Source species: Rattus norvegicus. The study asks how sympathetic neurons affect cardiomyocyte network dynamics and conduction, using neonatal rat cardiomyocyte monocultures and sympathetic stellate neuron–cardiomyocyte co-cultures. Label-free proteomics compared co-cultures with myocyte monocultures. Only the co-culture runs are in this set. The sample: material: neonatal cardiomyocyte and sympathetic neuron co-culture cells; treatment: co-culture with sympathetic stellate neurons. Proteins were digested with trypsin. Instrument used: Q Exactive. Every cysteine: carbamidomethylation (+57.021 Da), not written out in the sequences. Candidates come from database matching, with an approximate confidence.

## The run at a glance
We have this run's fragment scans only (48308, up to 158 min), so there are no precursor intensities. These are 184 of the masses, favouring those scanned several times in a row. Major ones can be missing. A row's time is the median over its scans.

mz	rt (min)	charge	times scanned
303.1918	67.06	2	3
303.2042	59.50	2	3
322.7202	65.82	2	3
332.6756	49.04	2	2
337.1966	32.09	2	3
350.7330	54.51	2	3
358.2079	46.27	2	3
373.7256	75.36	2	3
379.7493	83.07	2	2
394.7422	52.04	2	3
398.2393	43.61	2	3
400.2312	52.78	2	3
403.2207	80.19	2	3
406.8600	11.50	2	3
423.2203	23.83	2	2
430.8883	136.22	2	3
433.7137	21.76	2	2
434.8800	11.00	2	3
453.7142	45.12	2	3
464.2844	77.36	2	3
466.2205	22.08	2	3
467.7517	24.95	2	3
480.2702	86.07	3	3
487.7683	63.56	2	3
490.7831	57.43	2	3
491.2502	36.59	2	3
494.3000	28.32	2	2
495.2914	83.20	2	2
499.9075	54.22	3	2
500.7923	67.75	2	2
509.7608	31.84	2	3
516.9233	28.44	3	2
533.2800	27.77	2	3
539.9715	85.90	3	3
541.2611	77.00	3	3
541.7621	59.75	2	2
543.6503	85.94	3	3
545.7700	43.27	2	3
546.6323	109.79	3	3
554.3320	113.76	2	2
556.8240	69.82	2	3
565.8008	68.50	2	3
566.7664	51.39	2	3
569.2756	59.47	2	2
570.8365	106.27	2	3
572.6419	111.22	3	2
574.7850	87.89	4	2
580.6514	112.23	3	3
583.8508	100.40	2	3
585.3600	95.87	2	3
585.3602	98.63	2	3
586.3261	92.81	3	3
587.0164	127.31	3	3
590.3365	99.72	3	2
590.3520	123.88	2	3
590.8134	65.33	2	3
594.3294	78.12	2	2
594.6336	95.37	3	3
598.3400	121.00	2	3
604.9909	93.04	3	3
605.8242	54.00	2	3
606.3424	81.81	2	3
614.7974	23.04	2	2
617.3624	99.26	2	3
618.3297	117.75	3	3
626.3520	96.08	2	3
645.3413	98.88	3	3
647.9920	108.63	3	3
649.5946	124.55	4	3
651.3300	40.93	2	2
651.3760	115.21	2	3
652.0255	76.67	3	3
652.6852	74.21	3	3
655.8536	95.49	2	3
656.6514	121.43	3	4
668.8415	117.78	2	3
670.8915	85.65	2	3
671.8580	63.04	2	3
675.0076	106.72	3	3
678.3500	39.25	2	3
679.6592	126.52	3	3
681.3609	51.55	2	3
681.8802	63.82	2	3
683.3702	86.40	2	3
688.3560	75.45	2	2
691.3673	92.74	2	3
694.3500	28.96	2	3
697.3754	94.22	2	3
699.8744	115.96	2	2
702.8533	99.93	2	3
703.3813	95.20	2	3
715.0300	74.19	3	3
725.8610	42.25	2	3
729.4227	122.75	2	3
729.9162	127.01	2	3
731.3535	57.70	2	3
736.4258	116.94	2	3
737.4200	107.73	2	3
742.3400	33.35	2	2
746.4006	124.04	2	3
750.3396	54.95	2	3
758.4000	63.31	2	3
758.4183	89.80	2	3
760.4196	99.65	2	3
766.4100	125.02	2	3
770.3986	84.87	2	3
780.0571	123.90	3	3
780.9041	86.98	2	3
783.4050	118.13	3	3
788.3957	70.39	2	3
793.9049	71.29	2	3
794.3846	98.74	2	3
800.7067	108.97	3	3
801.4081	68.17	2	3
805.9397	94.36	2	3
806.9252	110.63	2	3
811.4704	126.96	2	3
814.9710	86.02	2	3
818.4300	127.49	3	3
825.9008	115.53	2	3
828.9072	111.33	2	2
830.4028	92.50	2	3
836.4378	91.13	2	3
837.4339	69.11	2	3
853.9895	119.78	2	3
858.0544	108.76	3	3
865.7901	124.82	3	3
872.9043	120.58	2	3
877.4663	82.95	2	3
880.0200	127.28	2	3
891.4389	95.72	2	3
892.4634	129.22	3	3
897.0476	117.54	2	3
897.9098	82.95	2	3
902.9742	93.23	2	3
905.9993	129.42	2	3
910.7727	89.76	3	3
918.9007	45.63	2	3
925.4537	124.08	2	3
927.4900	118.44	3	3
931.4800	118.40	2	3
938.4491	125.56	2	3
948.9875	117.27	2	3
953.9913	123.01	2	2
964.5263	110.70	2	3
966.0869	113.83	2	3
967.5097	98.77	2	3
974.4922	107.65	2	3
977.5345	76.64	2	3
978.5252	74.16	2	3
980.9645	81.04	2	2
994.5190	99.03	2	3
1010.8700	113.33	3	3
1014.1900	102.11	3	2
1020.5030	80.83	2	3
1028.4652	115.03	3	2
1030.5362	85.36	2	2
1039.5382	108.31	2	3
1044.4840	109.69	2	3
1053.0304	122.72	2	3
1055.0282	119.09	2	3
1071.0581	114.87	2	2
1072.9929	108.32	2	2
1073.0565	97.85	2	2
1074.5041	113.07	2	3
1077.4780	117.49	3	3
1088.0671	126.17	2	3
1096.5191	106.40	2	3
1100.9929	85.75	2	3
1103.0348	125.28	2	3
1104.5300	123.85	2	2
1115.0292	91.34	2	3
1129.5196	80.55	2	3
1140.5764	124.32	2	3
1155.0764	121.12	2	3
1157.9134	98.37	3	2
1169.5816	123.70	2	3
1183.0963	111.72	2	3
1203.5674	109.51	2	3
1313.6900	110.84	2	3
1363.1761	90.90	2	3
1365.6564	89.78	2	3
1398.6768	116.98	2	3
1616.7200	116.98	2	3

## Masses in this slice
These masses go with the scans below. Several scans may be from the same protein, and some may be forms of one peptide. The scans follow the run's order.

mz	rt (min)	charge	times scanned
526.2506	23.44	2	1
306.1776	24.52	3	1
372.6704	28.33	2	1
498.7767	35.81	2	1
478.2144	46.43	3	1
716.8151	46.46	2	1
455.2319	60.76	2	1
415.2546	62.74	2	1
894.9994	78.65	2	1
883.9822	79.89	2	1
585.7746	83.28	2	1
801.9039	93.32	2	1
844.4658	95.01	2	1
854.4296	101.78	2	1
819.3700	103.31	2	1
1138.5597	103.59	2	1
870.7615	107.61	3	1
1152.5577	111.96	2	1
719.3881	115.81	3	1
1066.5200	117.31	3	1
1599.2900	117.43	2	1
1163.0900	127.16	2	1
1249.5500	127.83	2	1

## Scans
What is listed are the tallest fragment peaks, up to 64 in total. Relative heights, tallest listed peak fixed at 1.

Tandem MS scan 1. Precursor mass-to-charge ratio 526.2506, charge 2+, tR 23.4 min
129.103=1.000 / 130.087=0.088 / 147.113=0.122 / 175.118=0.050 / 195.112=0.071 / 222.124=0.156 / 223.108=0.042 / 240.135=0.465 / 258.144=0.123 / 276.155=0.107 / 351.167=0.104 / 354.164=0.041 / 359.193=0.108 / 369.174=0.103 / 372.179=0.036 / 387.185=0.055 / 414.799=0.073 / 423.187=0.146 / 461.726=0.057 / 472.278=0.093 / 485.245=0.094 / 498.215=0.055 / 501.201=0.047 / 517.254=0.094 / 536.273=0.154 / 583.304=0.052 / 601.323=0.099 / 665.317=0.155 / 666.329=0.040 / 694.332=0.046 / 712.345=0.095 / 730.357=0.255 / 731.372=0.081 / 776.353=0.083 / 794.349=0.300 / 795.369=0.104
Top hit: EKEELM(ox)EK, 99%
Peak annotations: y1 (147.113), y2 (276.155), y3 (423.187), y4 (536.273), y5 (665.317), y6 (794.349), y7++ (461.726), b2 (258.144), b3 (387.185), b6 (776.353), y1-H2O (129.103), y1-NH3 (130.087), y4-CH4SO (472.278), y6-CH4SO (730.357), b2-H2O (240.135), b3-H2O (369.174), b4-H2O (498.215), b6-CH4SO (712.345), a3 (359.193), prec-H2O++ (517.254)

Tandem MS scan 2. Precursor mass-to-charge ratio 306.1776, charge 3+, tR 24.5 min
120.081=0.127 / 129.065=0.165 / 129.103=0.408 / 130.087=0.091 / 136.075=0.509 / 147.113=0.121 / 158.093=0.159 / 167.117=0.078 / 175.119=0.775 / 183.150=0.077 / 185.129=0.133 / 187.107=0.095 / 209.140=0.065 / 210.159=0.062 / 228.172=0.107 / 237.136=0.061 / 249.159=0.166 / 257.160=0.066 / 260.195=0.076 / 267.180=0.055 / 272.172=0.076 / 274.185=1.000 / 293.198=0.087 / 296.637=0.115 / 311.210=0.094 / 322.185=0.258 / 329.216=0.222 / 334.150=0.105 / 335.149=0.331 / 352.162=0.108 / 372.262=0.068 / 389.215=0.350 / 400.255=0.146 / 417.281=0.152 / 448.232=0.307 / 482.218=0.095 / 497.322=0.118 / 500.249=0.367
Top hit: KVTAQDVR, 99%
Peak annotations: y1 (175.119), y2 (274.185), y3 (389.215), b2 (228.172), b3 (329.216), b4 (400.255), y1-NH3 (158.093), y2-NH3 (257.160), y4-NH3 (500.249), b2-H2O (210.159), b3-H2O (311.210), a4 (372.262)

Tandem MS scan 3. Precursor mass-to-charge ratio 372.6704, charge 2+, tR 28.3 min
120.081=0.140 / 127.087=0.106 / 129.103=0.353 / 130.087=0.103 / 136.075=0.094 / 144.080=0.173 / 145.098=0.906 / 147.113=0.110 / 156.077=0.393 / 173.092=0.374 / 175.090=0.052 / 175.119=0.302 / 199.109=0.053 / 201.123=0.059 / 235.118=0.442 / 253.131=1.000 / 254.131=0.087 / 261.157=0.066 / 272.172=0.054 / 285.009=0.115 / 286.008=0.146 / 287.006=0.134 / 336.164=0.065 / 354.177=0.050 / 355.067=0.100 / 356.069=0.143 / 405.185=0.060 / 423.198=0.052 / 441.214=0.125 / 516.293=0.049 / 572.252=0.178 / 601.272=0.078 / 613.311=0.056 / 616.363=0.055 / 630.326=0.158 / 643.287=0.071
Top hit: TAMSTPH, 99%
Peak annotations: y1 (156.077), y2 (253.131), y3 (354.177), y4 (441.214), y5 (572.252), y6 (643.287), b2 (173.092), y2-H2O (235.118), y3-H2O (336.164), y4-H2O (423.198), a2 (145.098), internal TP (199.109)

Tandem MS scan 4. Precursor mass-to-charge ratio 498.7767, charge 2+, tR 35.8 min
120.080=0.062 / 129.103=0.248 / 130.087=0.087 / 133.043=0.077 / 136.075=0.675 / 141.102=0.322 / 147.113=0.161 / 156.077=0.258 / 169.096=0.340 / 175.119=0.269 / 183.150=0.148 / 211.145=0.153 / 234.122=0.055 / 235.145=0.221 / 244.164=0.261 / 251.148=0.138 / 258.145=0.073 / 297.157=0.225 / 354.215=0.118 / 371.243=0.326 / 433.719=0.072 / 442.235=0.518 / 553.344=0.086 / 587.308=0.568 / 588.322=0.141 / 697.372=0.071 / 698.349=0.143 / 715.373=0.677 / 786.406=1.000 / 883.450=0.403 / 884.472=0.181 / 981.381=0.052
Top hit: IPAQSEPVR, 99%
Peak annotations: y1 (175.119), y3 (371.243), y5 (587.308), y6 (715.373), y7 (786.406), y8 (883.450), y8++ (442.235), b2 (211.145), y3-NH3 (354.215), y6-H2O (697.372), y6-NH3 (698.349), y8-NH3++ (433.719), a2 (183.150), internal PA-CO (141.102), internal PA (169.096), internal PAQ (297.157)

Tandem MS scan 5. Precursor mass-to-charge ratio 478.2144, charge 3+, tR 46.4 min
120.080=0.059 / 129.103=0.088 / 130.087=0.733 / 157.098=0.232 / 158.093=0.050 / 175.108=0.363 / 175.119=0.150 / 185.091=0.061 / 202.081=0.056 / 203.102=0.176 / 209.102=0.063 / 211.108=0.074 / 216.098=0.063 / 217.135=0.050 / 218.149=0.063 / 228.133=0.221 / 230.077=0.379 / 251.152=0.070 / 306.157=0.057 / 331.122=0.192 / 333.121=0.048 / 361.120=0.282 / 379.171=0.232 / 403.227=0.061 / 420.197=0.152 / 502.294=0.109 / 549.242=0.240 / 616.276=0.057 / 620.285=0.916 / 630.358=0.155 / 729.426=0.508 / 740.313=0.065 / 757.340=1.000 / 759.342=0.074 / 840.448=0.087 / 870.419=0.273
Top hit: TTNDMIHAENMR, 99%
Peak annotations: y1 (175.119), y2 (306.157), y3 (420.197), y4 (549.242), y5 (620.285), y6 (757.340), y6++ (379.171), y7 (870.419), b2 (203.102), y1-NH3 (158.093), y6-NH3 (740.313), b2-H2O (185.091), a2 (175.108), internal ND-CO (202.081), internal HA (209.102), internal TN (216.098), internal ND (230.077), internal TND (331.122)
Likely interfering peptide: VQVQVVER, charge 2, m/z 478.78; its peaks: b2 (228.133), y3 (403.227), y4 (502.294), y5 (630.358), y6 (729.426)

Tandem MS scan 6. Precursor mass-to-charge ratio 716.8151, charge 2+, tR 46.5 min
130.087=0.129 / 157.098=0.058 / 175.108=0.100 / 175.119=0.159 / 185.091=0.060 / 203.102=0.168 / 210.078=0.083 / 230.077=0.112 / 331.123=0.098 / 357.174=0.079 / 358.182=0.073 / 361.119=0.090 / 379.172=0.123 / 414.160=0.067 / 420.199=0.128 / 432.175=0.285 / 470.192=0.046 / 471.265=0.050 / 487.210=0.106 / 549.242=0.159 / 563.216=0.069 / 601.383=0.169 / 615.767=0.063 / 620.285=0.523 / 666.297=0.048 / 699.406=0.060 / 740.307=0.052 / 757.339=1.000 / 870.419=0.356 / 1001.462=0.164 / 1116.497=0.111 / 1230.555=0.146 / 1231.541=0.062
The same neutral mass as scan 5, at another charge and at about the same time. Shared peaks include scan 5's b2, y1, y3, y4, y5, y6, y6++ and y7.
Top hit: TTNDMIHAENMR, 99%
Peak annotations: y1 (175.119), y3 (420.199), y4 (549.242), y5 (620.285), y6 (757.339), y6++ (379.172), y7 (870.419), y8 (1001.462), y9 (1116.497), y10 (1230.555), y10++ (615.767), y11++ (666.297), b2 (203.102), b4 (432.175), b5 (563.216), y6-NH3 (740.307), b2-H2O (185.091), b4-H2O (414.160), a2 (175.108), internal ND (230.077), internal TND (331.123), internal NDM (361.119)

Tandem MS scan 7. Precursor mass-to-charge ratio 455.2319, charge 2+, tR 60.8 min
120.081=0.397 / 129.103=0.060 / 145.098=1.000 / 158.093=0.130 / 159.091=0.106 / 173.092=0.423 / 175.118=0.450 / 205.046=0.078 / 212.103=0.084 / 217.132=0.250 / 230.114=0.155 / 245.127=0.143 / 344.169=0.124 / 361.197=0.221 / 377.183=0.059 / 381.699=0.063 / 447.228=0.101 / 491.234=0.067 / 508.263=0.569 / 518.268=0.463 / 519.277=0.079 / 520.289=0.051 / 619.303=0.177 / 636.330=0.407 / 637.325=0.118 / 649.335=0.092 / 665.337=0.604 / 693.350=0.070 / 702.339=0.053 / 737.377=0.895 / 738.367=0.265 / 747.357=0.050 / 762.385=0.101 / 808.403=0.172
Top hit: TATQFWR, 99%
Peak annotations: y1 (175.118), y2 (361.197), y3 (508.263), y4 (636.330), y5 (737.377), y6 (808.403), b2 (173.092), y1-NH3 (158.093), y2-NH3 (344.169), y3-NH3 (491.234), y4-NH3 (619.303), a2 (145.098), internal TQ-H2O (212.103), internal TQ (230.114), internal TQF (377.183), F immonium (120.081), W immonium (159.091)

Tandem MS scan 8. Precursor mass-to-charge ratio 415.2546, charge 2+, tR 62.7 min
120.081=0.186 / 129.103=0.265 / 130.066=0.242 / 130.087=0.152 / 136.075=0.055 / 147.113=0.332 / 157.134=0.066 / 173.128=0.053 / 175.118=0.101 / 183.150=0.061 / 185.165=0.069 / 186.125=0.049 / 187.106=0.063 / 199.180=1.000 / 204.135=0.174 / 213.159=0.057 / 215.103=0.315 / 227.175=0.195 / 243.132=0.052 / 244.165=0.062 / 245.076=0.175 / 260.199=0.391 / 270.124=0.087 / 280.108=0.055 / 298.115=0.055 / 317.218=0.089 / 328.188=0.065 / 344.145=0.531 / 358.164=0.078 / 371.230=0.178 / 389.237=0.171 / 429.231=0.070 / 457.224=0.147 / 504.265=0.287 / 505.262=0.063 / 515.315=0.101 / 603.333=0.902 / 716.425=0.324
Top hit: IIVDELK, 99%
Peak annotations: y1 (147.113), y2 (260.199), y3 (389.237), y4 (504.265), y5 (603.333), y6 (716.425), b2 (227.175), y1-H2O (129.103), y1-NH3 (130.087), y3-H2O (371.230), a2 (199.180), internal IV-CO (185.165), internal VD-CO (187.106), internal IV (213.159), internal VD (215.103), internal EL (243.132), internal DE (245.076), internal IVD (328.188), internal VDE (344.145)

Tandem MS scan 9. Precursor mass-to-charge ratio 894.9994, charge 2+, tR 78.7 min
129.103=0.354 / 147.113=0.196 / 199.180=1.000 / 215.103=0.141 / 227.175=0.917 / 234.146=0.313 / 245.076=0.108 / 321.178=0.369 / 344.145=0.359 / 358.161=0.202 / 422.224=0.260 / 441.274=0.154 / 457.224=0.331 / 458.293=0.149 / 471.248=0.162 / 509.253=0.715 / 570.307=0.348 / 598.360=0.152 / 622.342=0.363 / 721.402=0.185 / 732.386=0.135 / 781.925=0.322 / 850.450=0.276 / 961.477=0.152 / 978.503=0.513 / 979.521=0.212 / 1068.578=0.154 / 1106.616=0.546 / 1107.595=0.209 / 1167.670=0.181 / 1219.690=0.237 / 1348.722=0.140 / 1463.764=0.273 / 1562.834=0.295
Relative to scan 8, this peptide measures about 959.49 Da heavier. The peaks in common include scan 8's b2 and y1. Moved by the same mass: that scan's y2 to 1219.690 (y11 here), y3 to 1348.722 (y12 here), y4 to 1463.764 (y13 here), y5 to 1562.834 (y14 here).
Top hit: IIVDELKQEVISTSSK, 99%
Peak annotations: y1 (147.113), y2 (234.146), y3 (321.178), y4 (422.224), y5 (509.253), y6 (622.342), y7 (721.402), y8 (850.450), y9 (978.503), y10 (1106.616), y11 (1219.690), y12 (1348.722), y13 (1463.764), y13++ (732.386), y14 (1562.834), y14++ (781.925), b2 (227.175), b4 (441.274), b5 (570.307), b9 (1068.578), b10 (1167.670), y1-H2O (129.103), y9-NH3 (961.477), a2 (199.180), internal VD (215.103), internal DE (245.076), internal VDE (344.145), internal DEL (358.161)

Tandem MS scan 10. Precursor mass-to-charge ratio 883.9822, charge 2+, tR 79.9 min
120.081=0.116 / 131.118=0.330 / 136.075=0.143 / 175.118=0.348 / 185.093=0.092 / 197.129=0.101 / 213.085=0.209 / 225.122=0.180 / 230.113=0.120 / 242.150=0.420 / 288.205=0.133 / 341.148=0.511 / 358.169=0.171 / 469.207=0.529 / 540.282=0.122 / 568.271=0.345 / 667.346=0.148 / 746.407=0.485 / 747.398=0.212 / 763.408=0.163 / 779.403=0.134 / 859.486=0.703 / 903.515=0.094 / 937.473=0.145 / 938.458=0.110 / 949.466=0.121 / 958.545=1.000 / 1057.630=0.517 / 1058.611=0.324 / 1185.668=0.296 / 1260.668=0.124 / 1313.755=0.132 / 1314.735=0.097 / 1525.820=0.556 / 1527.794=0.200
Top hit: LQPDQQVVINCAIIR, 99%
Peak annotations: y1 (175.118), y2 (288.205), y6 (746.407), y7 (859.486), y8 (958.545), y9 (1057.630), y10 (1185.668), y11 (1313.755), y13 (1525.820), y13++ (763.408), b2 (242.150), b2-NH3 (225.122), internal PD-CO (185.093), internal PD (213.085), internal QPD (341.148), internal QPDQ (469.207), internal PDQQV (568.271), internal PDQQVV (667.346)

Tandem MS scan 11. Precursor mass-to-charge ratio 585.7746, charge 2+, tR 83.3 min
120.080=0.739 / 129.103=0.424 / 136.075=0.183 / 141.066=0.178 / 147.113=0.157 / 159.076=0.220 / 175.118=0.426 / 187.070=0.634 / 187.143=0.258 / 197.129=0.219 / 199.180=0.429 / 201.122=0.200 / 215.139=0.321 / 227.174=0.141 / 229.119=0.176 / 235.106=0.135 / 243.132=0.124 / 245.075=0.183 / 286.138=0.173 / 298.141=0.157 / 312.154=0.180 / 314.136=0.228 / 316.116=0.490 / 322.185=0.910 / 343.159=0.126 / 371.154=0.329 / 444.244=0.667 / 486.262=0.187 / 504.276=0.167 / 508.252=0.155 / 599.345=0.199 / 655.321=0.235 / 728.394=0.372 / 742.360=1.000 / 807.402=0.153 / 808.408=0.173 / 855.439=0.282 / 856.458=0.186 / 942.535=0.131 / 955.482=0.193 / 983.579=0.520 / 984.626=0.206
Top hit: ADEISFADFR, 99%
Peak annotations: y1 (175.118), y2 (322.185), y4 (508.252), y5 (655.321), y6 (742.360), y7 (855.439), b2 (187.070), b3 (316.116), a2 (159.076), internal IS (201.122), internal EI-CO (215.139), internal SF (235.106), internal EI (243.132), internal DE (245.075), F immonium (120.080)

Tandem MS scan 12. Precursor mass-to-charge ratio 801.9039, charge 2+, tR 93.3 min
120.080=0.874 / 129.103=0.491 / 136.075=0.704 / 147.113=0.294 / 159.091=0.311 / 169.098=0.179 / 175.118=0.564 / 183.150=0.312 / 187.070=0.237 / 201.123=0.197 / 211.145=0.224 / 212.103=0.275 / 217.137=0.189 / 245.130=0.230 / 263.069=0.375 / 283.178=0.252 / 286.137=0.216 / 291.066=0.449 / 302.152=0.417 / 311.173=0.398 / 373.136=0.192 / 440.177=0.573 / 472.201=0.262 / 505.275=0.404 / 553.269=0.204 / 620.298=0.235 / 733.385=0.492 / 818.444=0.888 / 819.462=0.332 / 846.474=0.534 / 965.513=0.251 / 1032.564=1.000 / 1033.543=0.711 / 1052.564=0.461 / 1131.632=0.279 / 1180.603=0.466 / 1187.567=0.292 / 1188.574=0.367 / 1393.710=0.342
Top hit: VGEDAVWLLDSGSVR, 90%
Peak annotations: y1 (175.118), y5 (505.275), y6 (620.298), y7 (733.385), y8 (846.474), y9 (1032.564), y10 (1131.632), b3 (286.137), b5 (472.201), b6-H2O (553.269), b9-H2O (965.513), a2 (129.103), internal GEDA (373.136), W immonium (159.091)

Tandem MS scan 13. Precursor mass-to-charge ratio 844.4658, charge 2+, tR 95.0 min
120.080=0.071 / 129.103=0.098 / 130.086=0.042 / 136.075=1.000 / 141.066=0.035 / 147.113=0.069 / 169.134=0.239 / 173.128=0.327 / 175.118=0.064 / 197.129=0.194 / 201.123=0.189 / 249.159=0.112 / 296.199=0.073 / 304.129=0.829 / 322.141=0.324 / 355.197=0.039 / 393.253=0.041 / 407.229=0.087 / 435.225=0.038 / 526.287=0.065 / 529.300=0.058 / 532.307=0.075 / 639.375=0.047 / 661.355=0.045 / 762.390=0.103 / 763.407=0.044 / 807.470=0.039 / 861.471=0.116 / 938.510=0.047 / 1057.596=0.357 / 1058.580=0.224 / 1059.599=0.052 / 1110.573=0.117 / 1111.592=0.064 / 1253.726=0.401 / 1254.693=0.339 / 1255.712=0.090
Top hit: GTYIPVPVVTELQSGK, 99%
Peak annotations: y1 (147.113), y5 (532.307), y6 (661.355), y8 (861.471), y10 (1057.596), y10++ (529.300), y12 (1253.726), b3 (322.141), b4 (435.225), y1-H2O (129.103), y1-NH3 (130.086), b2-H2O (141.066), b3-H2O (304.129), a4 (407.229), internal PV-CO (169.134), internal VT-CO (173.128), internal PV (197.129), internal VT (201.123), internal VPV (296.199), internal PVPV (393.253), internal PVVTE (526.287), internal PVVTEL (639.375), Y immonium (136.075)

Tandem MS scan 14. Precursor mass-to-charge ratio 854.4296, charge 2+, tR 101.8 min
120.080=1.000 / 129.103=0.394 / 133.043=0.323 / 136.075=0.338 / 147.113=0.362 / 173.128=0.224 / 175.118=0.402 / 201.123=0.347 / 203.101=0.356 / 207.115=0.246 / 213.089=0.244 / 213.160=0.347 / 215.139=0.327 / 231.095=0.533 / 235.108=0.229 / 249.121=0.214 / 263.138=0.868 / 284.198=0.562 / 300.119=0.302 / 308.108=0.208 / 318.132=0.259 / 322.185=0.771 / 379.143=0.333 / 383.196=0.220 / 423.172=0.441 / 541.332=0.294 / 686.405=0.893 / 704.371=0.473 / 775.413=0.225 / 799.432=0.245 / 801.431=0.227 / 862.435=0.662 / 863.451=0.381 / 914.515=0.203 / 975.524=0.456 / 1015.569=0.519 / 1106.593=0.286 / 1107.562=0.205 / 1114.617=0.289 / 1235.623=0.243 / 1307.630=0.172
Top hit: TESFEVTLDPLSLEK, 90%
Peak annotations: y1 (147.113), y6 (686.405), y7 (801.431), y8 (914.515), y9 (1015.569), y10 (1114.617), b2 (231.095), b3 (318.132), y1-H2O (129.103), b2-H2O (213.089), b3-H2O (300.119), a2 (203.101), F immonium (120.080)

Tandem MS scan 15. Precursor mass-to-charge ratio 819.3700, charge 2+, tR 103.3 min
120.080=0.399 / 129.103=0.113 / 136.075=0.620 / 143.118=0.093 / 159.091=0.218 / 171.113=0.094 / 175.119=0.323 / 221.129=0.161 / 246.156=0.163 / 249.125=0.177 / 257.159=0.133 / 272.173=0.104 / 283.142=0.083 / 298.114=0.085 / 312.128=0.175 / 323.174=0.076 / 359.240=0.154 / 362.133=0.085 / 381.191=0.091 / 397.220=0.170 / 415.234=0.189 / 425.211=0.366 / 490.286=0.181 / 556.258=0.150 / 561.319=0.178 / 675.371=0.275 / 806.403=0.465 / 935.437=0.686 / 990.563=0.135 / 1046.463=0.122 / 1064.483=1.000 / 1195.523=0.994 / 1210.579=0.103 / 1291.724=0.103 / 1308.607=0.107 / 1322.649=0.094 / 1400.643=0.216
Top hit: GTGGGLMEEMNAMLAR, 90%
Peak annotations: y1 (175.119), y2 (246.156), y3 (359.240), y4 (490.286), y5 (561.319), y6 (675.371), y7 (806.403), y8 (935.437), y9 (1064.483), y10 (1195.523), y11 (1308.607), y9-H2O (1046.463), b5-H2O (312.128), b6-H2O (425.211), b7-H2O (556.258), internal GL-CO (143.118), internal GL (171.113)

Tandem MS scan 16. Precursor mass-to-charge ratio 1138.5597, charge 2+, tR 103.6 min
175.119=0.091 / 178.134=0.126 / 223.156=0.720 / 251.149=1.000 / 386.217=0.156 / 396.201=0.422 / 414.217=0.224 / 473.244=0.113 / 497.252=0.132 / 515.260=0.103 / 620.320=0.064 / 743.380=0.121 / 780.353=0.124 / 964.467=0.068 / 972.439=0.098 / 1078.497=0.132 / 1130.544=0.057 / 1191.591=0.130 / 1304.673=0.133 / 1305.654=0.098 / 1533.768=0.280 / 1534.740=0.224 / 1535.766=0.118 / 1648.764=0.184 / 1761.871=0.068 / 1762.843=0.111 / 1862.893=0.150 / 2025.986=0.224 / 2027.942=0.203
Top hit: HLYTLDGGDIINALCFSPNR, 99%
Peak annotations: y1 (175.119), y3 (386.217), y4 (473.244), y5 (620.320), y6 (780.353), y8 (964.467), y9 (1078.497), y10 (1191.591), y11 (1304.673), y14 (1533.768), y15 (1648.764), y16 (1761.871), y17 (1862.893), y18 (2025.986), b2 (251.149), b3 (414.217), b4 (515.260), b6 (743.380), b9 (972.439), b3-H2O (396.201), b4-H2O (497.252), a2 (223.156)

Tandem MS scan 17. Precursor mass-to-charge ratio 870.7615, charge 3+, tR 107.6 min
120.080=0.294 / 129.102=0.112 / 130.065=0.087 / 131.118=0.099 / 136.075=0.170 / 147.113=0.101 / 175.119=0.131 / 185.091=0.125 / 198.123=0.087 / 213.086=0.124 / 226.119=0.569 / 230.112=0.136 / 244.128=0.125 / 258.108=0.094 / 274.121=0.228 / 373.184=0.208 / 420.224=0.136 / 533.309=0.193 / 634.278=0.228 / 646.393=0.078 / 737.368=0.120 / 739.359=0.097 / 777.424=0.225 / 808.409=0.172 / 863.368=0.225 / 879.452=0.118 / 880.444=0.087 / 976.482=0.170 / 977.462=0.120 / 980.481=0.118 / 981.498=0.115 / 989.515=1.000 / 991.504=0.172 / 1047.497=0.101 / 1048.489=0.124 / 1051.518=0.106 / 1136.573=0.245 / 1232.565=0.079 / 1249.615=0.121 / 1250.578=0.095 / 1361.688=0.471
Top hit: GHN(-nh3)GWVTQIATTPQFPDMILSASR, 65%
Peak annotations: y1 (175.119), y4 (420.224), y5 (533.309), y6 (646.393), y7 (777.424), y9 (989.515), y10 (1136.573), y12 (1361.688), b6 (634.278), b8 (863.368), b9 (976.482), b10 (1047.497), b12 (1249.615), y18-NH3++ (980.481), b12-NH3 (1232.565), internal PQ-CO (198.123), internal PQ (226.119), F immonium (120.080)

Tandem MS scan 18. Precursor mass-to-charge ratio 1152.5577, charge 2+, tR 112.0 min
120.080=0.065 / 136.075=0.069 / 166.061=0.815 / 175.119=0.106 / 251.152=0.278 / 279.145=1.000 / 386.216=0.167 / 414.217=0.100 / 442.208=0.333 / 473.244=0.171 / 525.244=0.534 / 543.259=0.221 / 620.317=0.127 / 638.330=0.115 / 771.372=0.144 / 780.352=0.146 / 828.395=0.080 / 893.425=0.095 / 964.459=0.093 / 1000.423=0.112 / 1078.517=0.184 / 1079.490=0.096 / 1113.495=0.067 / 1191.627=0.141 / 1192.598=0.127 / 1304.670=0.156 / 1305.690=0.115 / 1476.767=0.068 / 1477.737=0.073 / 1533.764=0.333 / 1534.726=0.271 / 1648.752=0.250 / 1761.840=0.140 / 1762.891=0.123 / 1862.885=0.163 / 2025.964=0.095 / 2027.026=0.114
Compared with scan 16, the neutral mass is about 28.00 Da heavier. Shared peaks include that scan's y8, y9, y11, y14, y15, y16, y17 and y18. Shifted by that mass: that scan's b2 to 279.145, b3 to 442.208, b4 to 543.259, b6 to 771.372, b9 to 1000.423.
Top hit: (fo)-HLYTLDGGDIINALCFSPNR, 90%
Peak annotations: y1 (175.119), y3 (386.216), y4 (473.244), y5 (620.317), y6 (780.352), y7 (893.425), y8 (964.459), y9 (1078.517), y11 (1304.670), y14 (1533.764), y15 (1648.752), y16 (1761.840), y17 (1862.885), y18 (2025.964), b1 (166.061), b2 (279.145), b3 (442.208), b4 (543.259), b6 (771.372), b7 (828.395), b9 (1000.423), b4-H2O (525.244), b5-H2O (638.330), a2 (251.152), a3 (414.217), F immonium (120.080), Y immonium (136.075)

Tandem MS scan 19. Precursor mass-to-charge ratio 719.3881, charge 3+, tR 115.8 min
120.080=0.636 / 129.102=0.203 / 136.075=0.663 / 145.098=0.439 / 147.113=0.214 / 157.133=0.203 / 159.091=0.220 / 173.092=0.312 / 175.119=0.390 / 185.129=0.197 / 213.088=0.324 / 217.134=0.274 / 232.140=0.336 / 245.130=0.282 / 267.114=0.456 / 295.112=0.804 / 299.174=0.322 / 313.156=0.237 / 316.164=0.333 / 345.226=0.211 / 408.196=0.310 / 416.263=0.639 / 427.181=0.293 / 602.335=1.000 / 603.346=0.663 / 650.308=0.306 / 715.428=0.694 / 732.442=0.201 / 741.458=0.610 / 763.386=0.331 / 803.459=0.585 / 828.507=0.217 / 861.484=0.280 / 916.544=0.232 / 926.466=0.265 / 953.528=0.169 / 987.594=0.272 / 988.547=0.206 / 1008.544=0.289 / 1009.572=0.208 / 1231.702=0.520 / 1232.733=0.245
Top hit: KPTVTTIPDVDCLLWAIGR via the M+1 peak, 99%
Peak annotations: y1 (175.119), y2 (232.140), y3 (345.226), y4 (416.263), y5 (602.335), y6 (715.428), y7 (828.507), y8 (988.547), b7 (741.458), b9 (953.528), internal PDVD (427.181), W immonium (159.091)

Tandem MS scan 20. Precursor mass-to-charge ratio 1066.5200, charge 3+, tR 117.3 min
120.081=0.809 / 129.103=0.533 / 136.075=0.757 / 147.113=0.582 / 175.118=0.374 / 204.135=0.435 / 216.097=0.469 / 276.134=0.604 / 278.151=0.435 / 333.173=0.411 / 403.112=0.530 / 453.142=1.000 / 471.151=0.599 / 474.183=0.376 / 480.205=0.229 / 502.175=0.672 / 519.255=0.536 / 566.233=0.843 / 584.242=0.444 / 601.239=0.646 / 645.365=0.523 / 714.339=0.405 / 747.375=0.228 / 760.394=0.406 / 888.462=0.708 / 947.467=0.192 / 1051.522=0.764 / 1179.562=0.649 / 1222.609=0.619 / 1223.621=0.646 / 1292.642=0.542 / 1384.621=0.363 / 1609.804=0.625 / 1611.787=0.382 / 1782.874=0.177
Top hit: DGDDVVILGVFQGVGDPGYLQYQDAANTLR via the M+2 peak, 65%; or DGDDVVILGVFQ(deam)GVGDPGYLQYQDAANTLR via the M+1 peak, 25%
Deamidation and a 13C precursor both add about 1 Da.
Peak annotations (best match): y1 (175.118), y6 (645.365), y7 (760.394), y8 (888.462), y9 (1051.522), y10 (1179.562), y11 (1292.642), y14 (1609.804), b4 (403.112), b5 (502.175), b6 (601.239), b7 (714.339), a5 (474.183), internal NT (216.097), internal FQ (276.134), F immonium (120.081), Y immonium (136.075)

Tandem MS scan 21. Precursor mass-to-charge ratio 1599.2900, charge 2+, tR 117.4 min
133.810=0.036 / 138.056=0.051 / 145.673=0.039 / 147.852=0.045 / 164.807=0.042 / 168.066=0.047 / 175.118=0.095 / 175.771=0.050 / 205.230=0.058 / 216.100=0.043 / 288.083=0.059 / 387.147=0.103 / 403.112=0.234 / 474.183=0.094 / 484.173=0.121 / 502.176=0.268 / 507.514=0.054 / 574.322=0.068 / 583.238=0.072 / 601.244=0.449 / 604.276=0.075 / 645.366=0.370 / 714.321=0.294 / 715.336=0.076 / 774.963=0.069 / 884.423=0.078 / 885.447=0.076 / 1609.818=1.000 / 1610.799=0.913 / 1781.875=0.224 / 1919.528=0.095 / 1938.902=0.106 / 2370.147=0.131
Top hit: DGDDVVILGVFQGVGDPGYLQ(deam)YQDAANTLR via the M+1 peak, 45%; or DGDDVVILGVFQGVGDPGYLQYQ(deam)DAANTLR via the M+1 peak, 45%
Peak annotations (best match): y1 (175.118), y5 (574.322), y6 (645.366), y14 (1610.799), y18 (1938.902), y22 (2370.147), b3 (288.083), b4 (403.112), b5 (502.176), b6 (601.244), b7 (714.321), b9 (884.423), b5-H2O (484.173), b6-H2O (583.238), a5 (474.183), internal GDDV (387.147)

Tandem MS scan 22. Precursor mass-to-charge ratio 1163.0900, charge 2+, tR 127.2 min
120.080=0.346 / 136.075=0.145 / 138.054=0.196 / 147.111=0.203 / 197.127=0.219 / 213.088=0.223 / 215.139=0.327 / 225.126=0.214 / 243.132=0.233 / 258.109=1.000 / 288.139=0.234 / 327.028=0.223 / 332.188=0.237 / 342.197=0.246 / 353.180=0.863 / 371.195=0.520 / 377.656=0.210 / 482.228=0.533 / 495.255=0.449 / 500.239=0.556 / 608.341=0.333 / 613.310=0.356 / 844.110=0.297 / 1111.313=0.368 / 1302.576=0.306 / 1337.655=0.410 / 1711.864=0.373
Top hit: EIQEILDFSENLGDLIYGQK via the M+1 peak, 80%; or EIQEILDFSEN(deam)LGDLIYGQK, 10%
Deamidation and a 13C precursor both add about 1 Da.
Peak annotations (best match): y1 (147.111), y3 (332.188), y4 (495.255), y5 (608.341), y15 (1711.864), b2 (243.132), b3 (371.195), b4 (500.239), b5 (613.310), b2-H2O (225.126), b3-H2O (353.180), b4-H2O (482.228), a2 (215.139), internal QE (258.109), F immonium (120.080), Y immonium (136.075)

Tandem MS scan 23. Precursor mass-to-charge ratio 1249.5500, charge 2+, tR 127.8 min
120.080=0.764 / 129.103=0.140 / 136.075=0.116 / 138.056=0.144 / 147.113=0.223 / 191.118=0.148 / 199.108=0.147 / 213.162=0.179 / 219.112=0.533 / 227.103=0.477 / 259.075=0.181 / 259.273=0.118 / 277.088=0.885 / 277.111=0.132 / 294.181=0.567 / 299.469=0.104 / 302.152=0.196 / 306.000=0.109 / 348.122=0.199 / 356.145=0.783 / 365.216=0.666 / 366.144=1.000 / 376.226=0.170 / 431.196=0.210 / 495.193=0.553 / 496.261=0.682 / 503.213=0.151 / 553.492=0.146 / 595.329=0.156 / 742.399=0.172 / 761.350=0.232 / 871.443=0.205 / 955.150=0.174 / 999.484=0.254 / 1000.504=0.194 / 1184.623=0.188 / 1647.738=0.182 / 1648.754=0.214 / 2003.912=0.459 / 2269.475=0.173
Top hit: FAM(ox)EPEEFDSDALQ(deam)EFVMAFK, 80%; or FAM(ox)EPEEFDSDALQEFVMAFK via the M+1 peak, 5%
Deamidation and a 13C precursor both add about 1 Da.
Peak annotations (best match): y1 (147.113), y2 (294.181), y3 (365.216), y4 (496.261), y5 (595.329), y6 (742.399), y7 (871.443), y10 (1184.623), y14 (1648.754), y17 (2003.912), b2 (219.112), b3 (366.144), b4 (495.193), y1-H2O (129.103), b3-CH4SO (302.152), b4-CH4SO (431.196), a2 (191.118), internal EP-CO (199.108), internal EP (227.103), internal M(ox)E-H2O (259.075), internal M(ox)E (277.088), internal AM(ox)E (348.122), internal EPE (356.145), internal PEEF (503.213), F immonium (120.080)

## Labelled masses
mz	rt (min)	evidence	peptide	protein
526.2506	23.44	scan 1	EKEELM(ox)EK	Msn
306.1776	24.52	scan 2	KVTAQDVR	Msn
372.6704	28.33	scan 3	TAMSTPH	Msn
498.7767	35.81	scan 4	IPAQSEPVR	Vasp
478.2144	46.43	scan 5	TTNDMIHAENMR	Msn
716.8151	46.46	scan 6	TTNDMIHAENMR	Msn
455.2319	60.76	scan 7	TATQFWR	Pdia4
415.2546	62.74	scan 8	IIVDELK	Rack1
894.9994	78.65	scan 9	IIVDELKQEVISTSSK	Rack1
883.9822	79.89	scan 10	LQPDQQVVINCAIIR	Vasp
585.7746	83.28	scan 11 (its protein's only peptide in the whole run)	ADEISFADFR	Rab3gap1 (rests on one peptide)
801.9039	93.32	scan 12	VGEDAVWLLDSGSVR	Qsox2
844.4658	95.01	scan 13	GTYIPVPVVTELQSGK	F13a1
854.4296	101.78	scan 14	TESFEVTLDPLSLEK	F13a1
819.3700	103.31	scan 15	GTGGGLMEEMNAMLAR	Vasp
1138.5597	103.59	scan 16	HLYTLDGGDIINALCFSPNR	Rack1
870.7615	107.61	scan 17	GHN(-nh3)GWVTQIATTPQFPDMILSASR (uncertain)	Rack1, if the peptide is right
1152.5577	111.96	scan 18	(fo)-HLYTLDGGDIINALCFSPNR	Rack1
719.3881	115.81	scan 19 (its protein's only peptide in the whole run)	KPTVTTIPDVDCLLWAIGR via the M+1 peak	Gsr (rests on one peptide)
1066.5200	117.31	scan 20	DGDDVVILGVFQGVGDPGYLQYQDAANTLR via the M+2 peak (uncertain)	Pdia4
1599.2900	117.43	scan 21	DGDDVVILGVFQGVGDPGYLQ(deam)YQDAANTLR via the M+1 peak (uncertain)	Pdia4
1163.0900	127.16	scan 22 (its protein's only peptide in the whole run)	EIQEILDFSENLGDLIYGQK via the M+1 peak (uncertain)	Macf1 (rests on one peptide)
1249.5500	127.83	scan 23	FAM(ox)EPEEFDSDALQ(deam)EFVMAFK (uncertain)	Pdia4

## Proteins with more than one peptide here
- Scans 1, 2, 3, 5 and 6: 4 peptides of Moesin (Msn, O35763). These scans cover residues 64-71, 343-350, 465-471 and 539-550 of its 577 residues.
- Scans 4, 10 and 15: 3 peptides of Vasodilator-stimulated phosphoprotein (Vasp, F7EWC1). These scans cover residues 129-143, 329-344 and 370-378 of its 451 residues.
- Scans 7, 20, 21 and 23: 3 peptides of Protein disulfide-isomerase A4 (Pdia4, P38659). These scans cover residues 300-329, 427-433 and 484-504 of its 643 residues.
- Scans 8, 9, 16 and 18: 3 peptides of Small ribosomal subunit protein RACK1 (Rack1, P63245). These scans cover residues 226-245 and 265-280 of its 317 residues. Scan 17 may belong here too.
- Scans 13 and 14: 2 peptides of Coagulation factor XIII A chain (F13a1, O08619). These scans cover residues 115-130 and 571-585 of its 732 residues.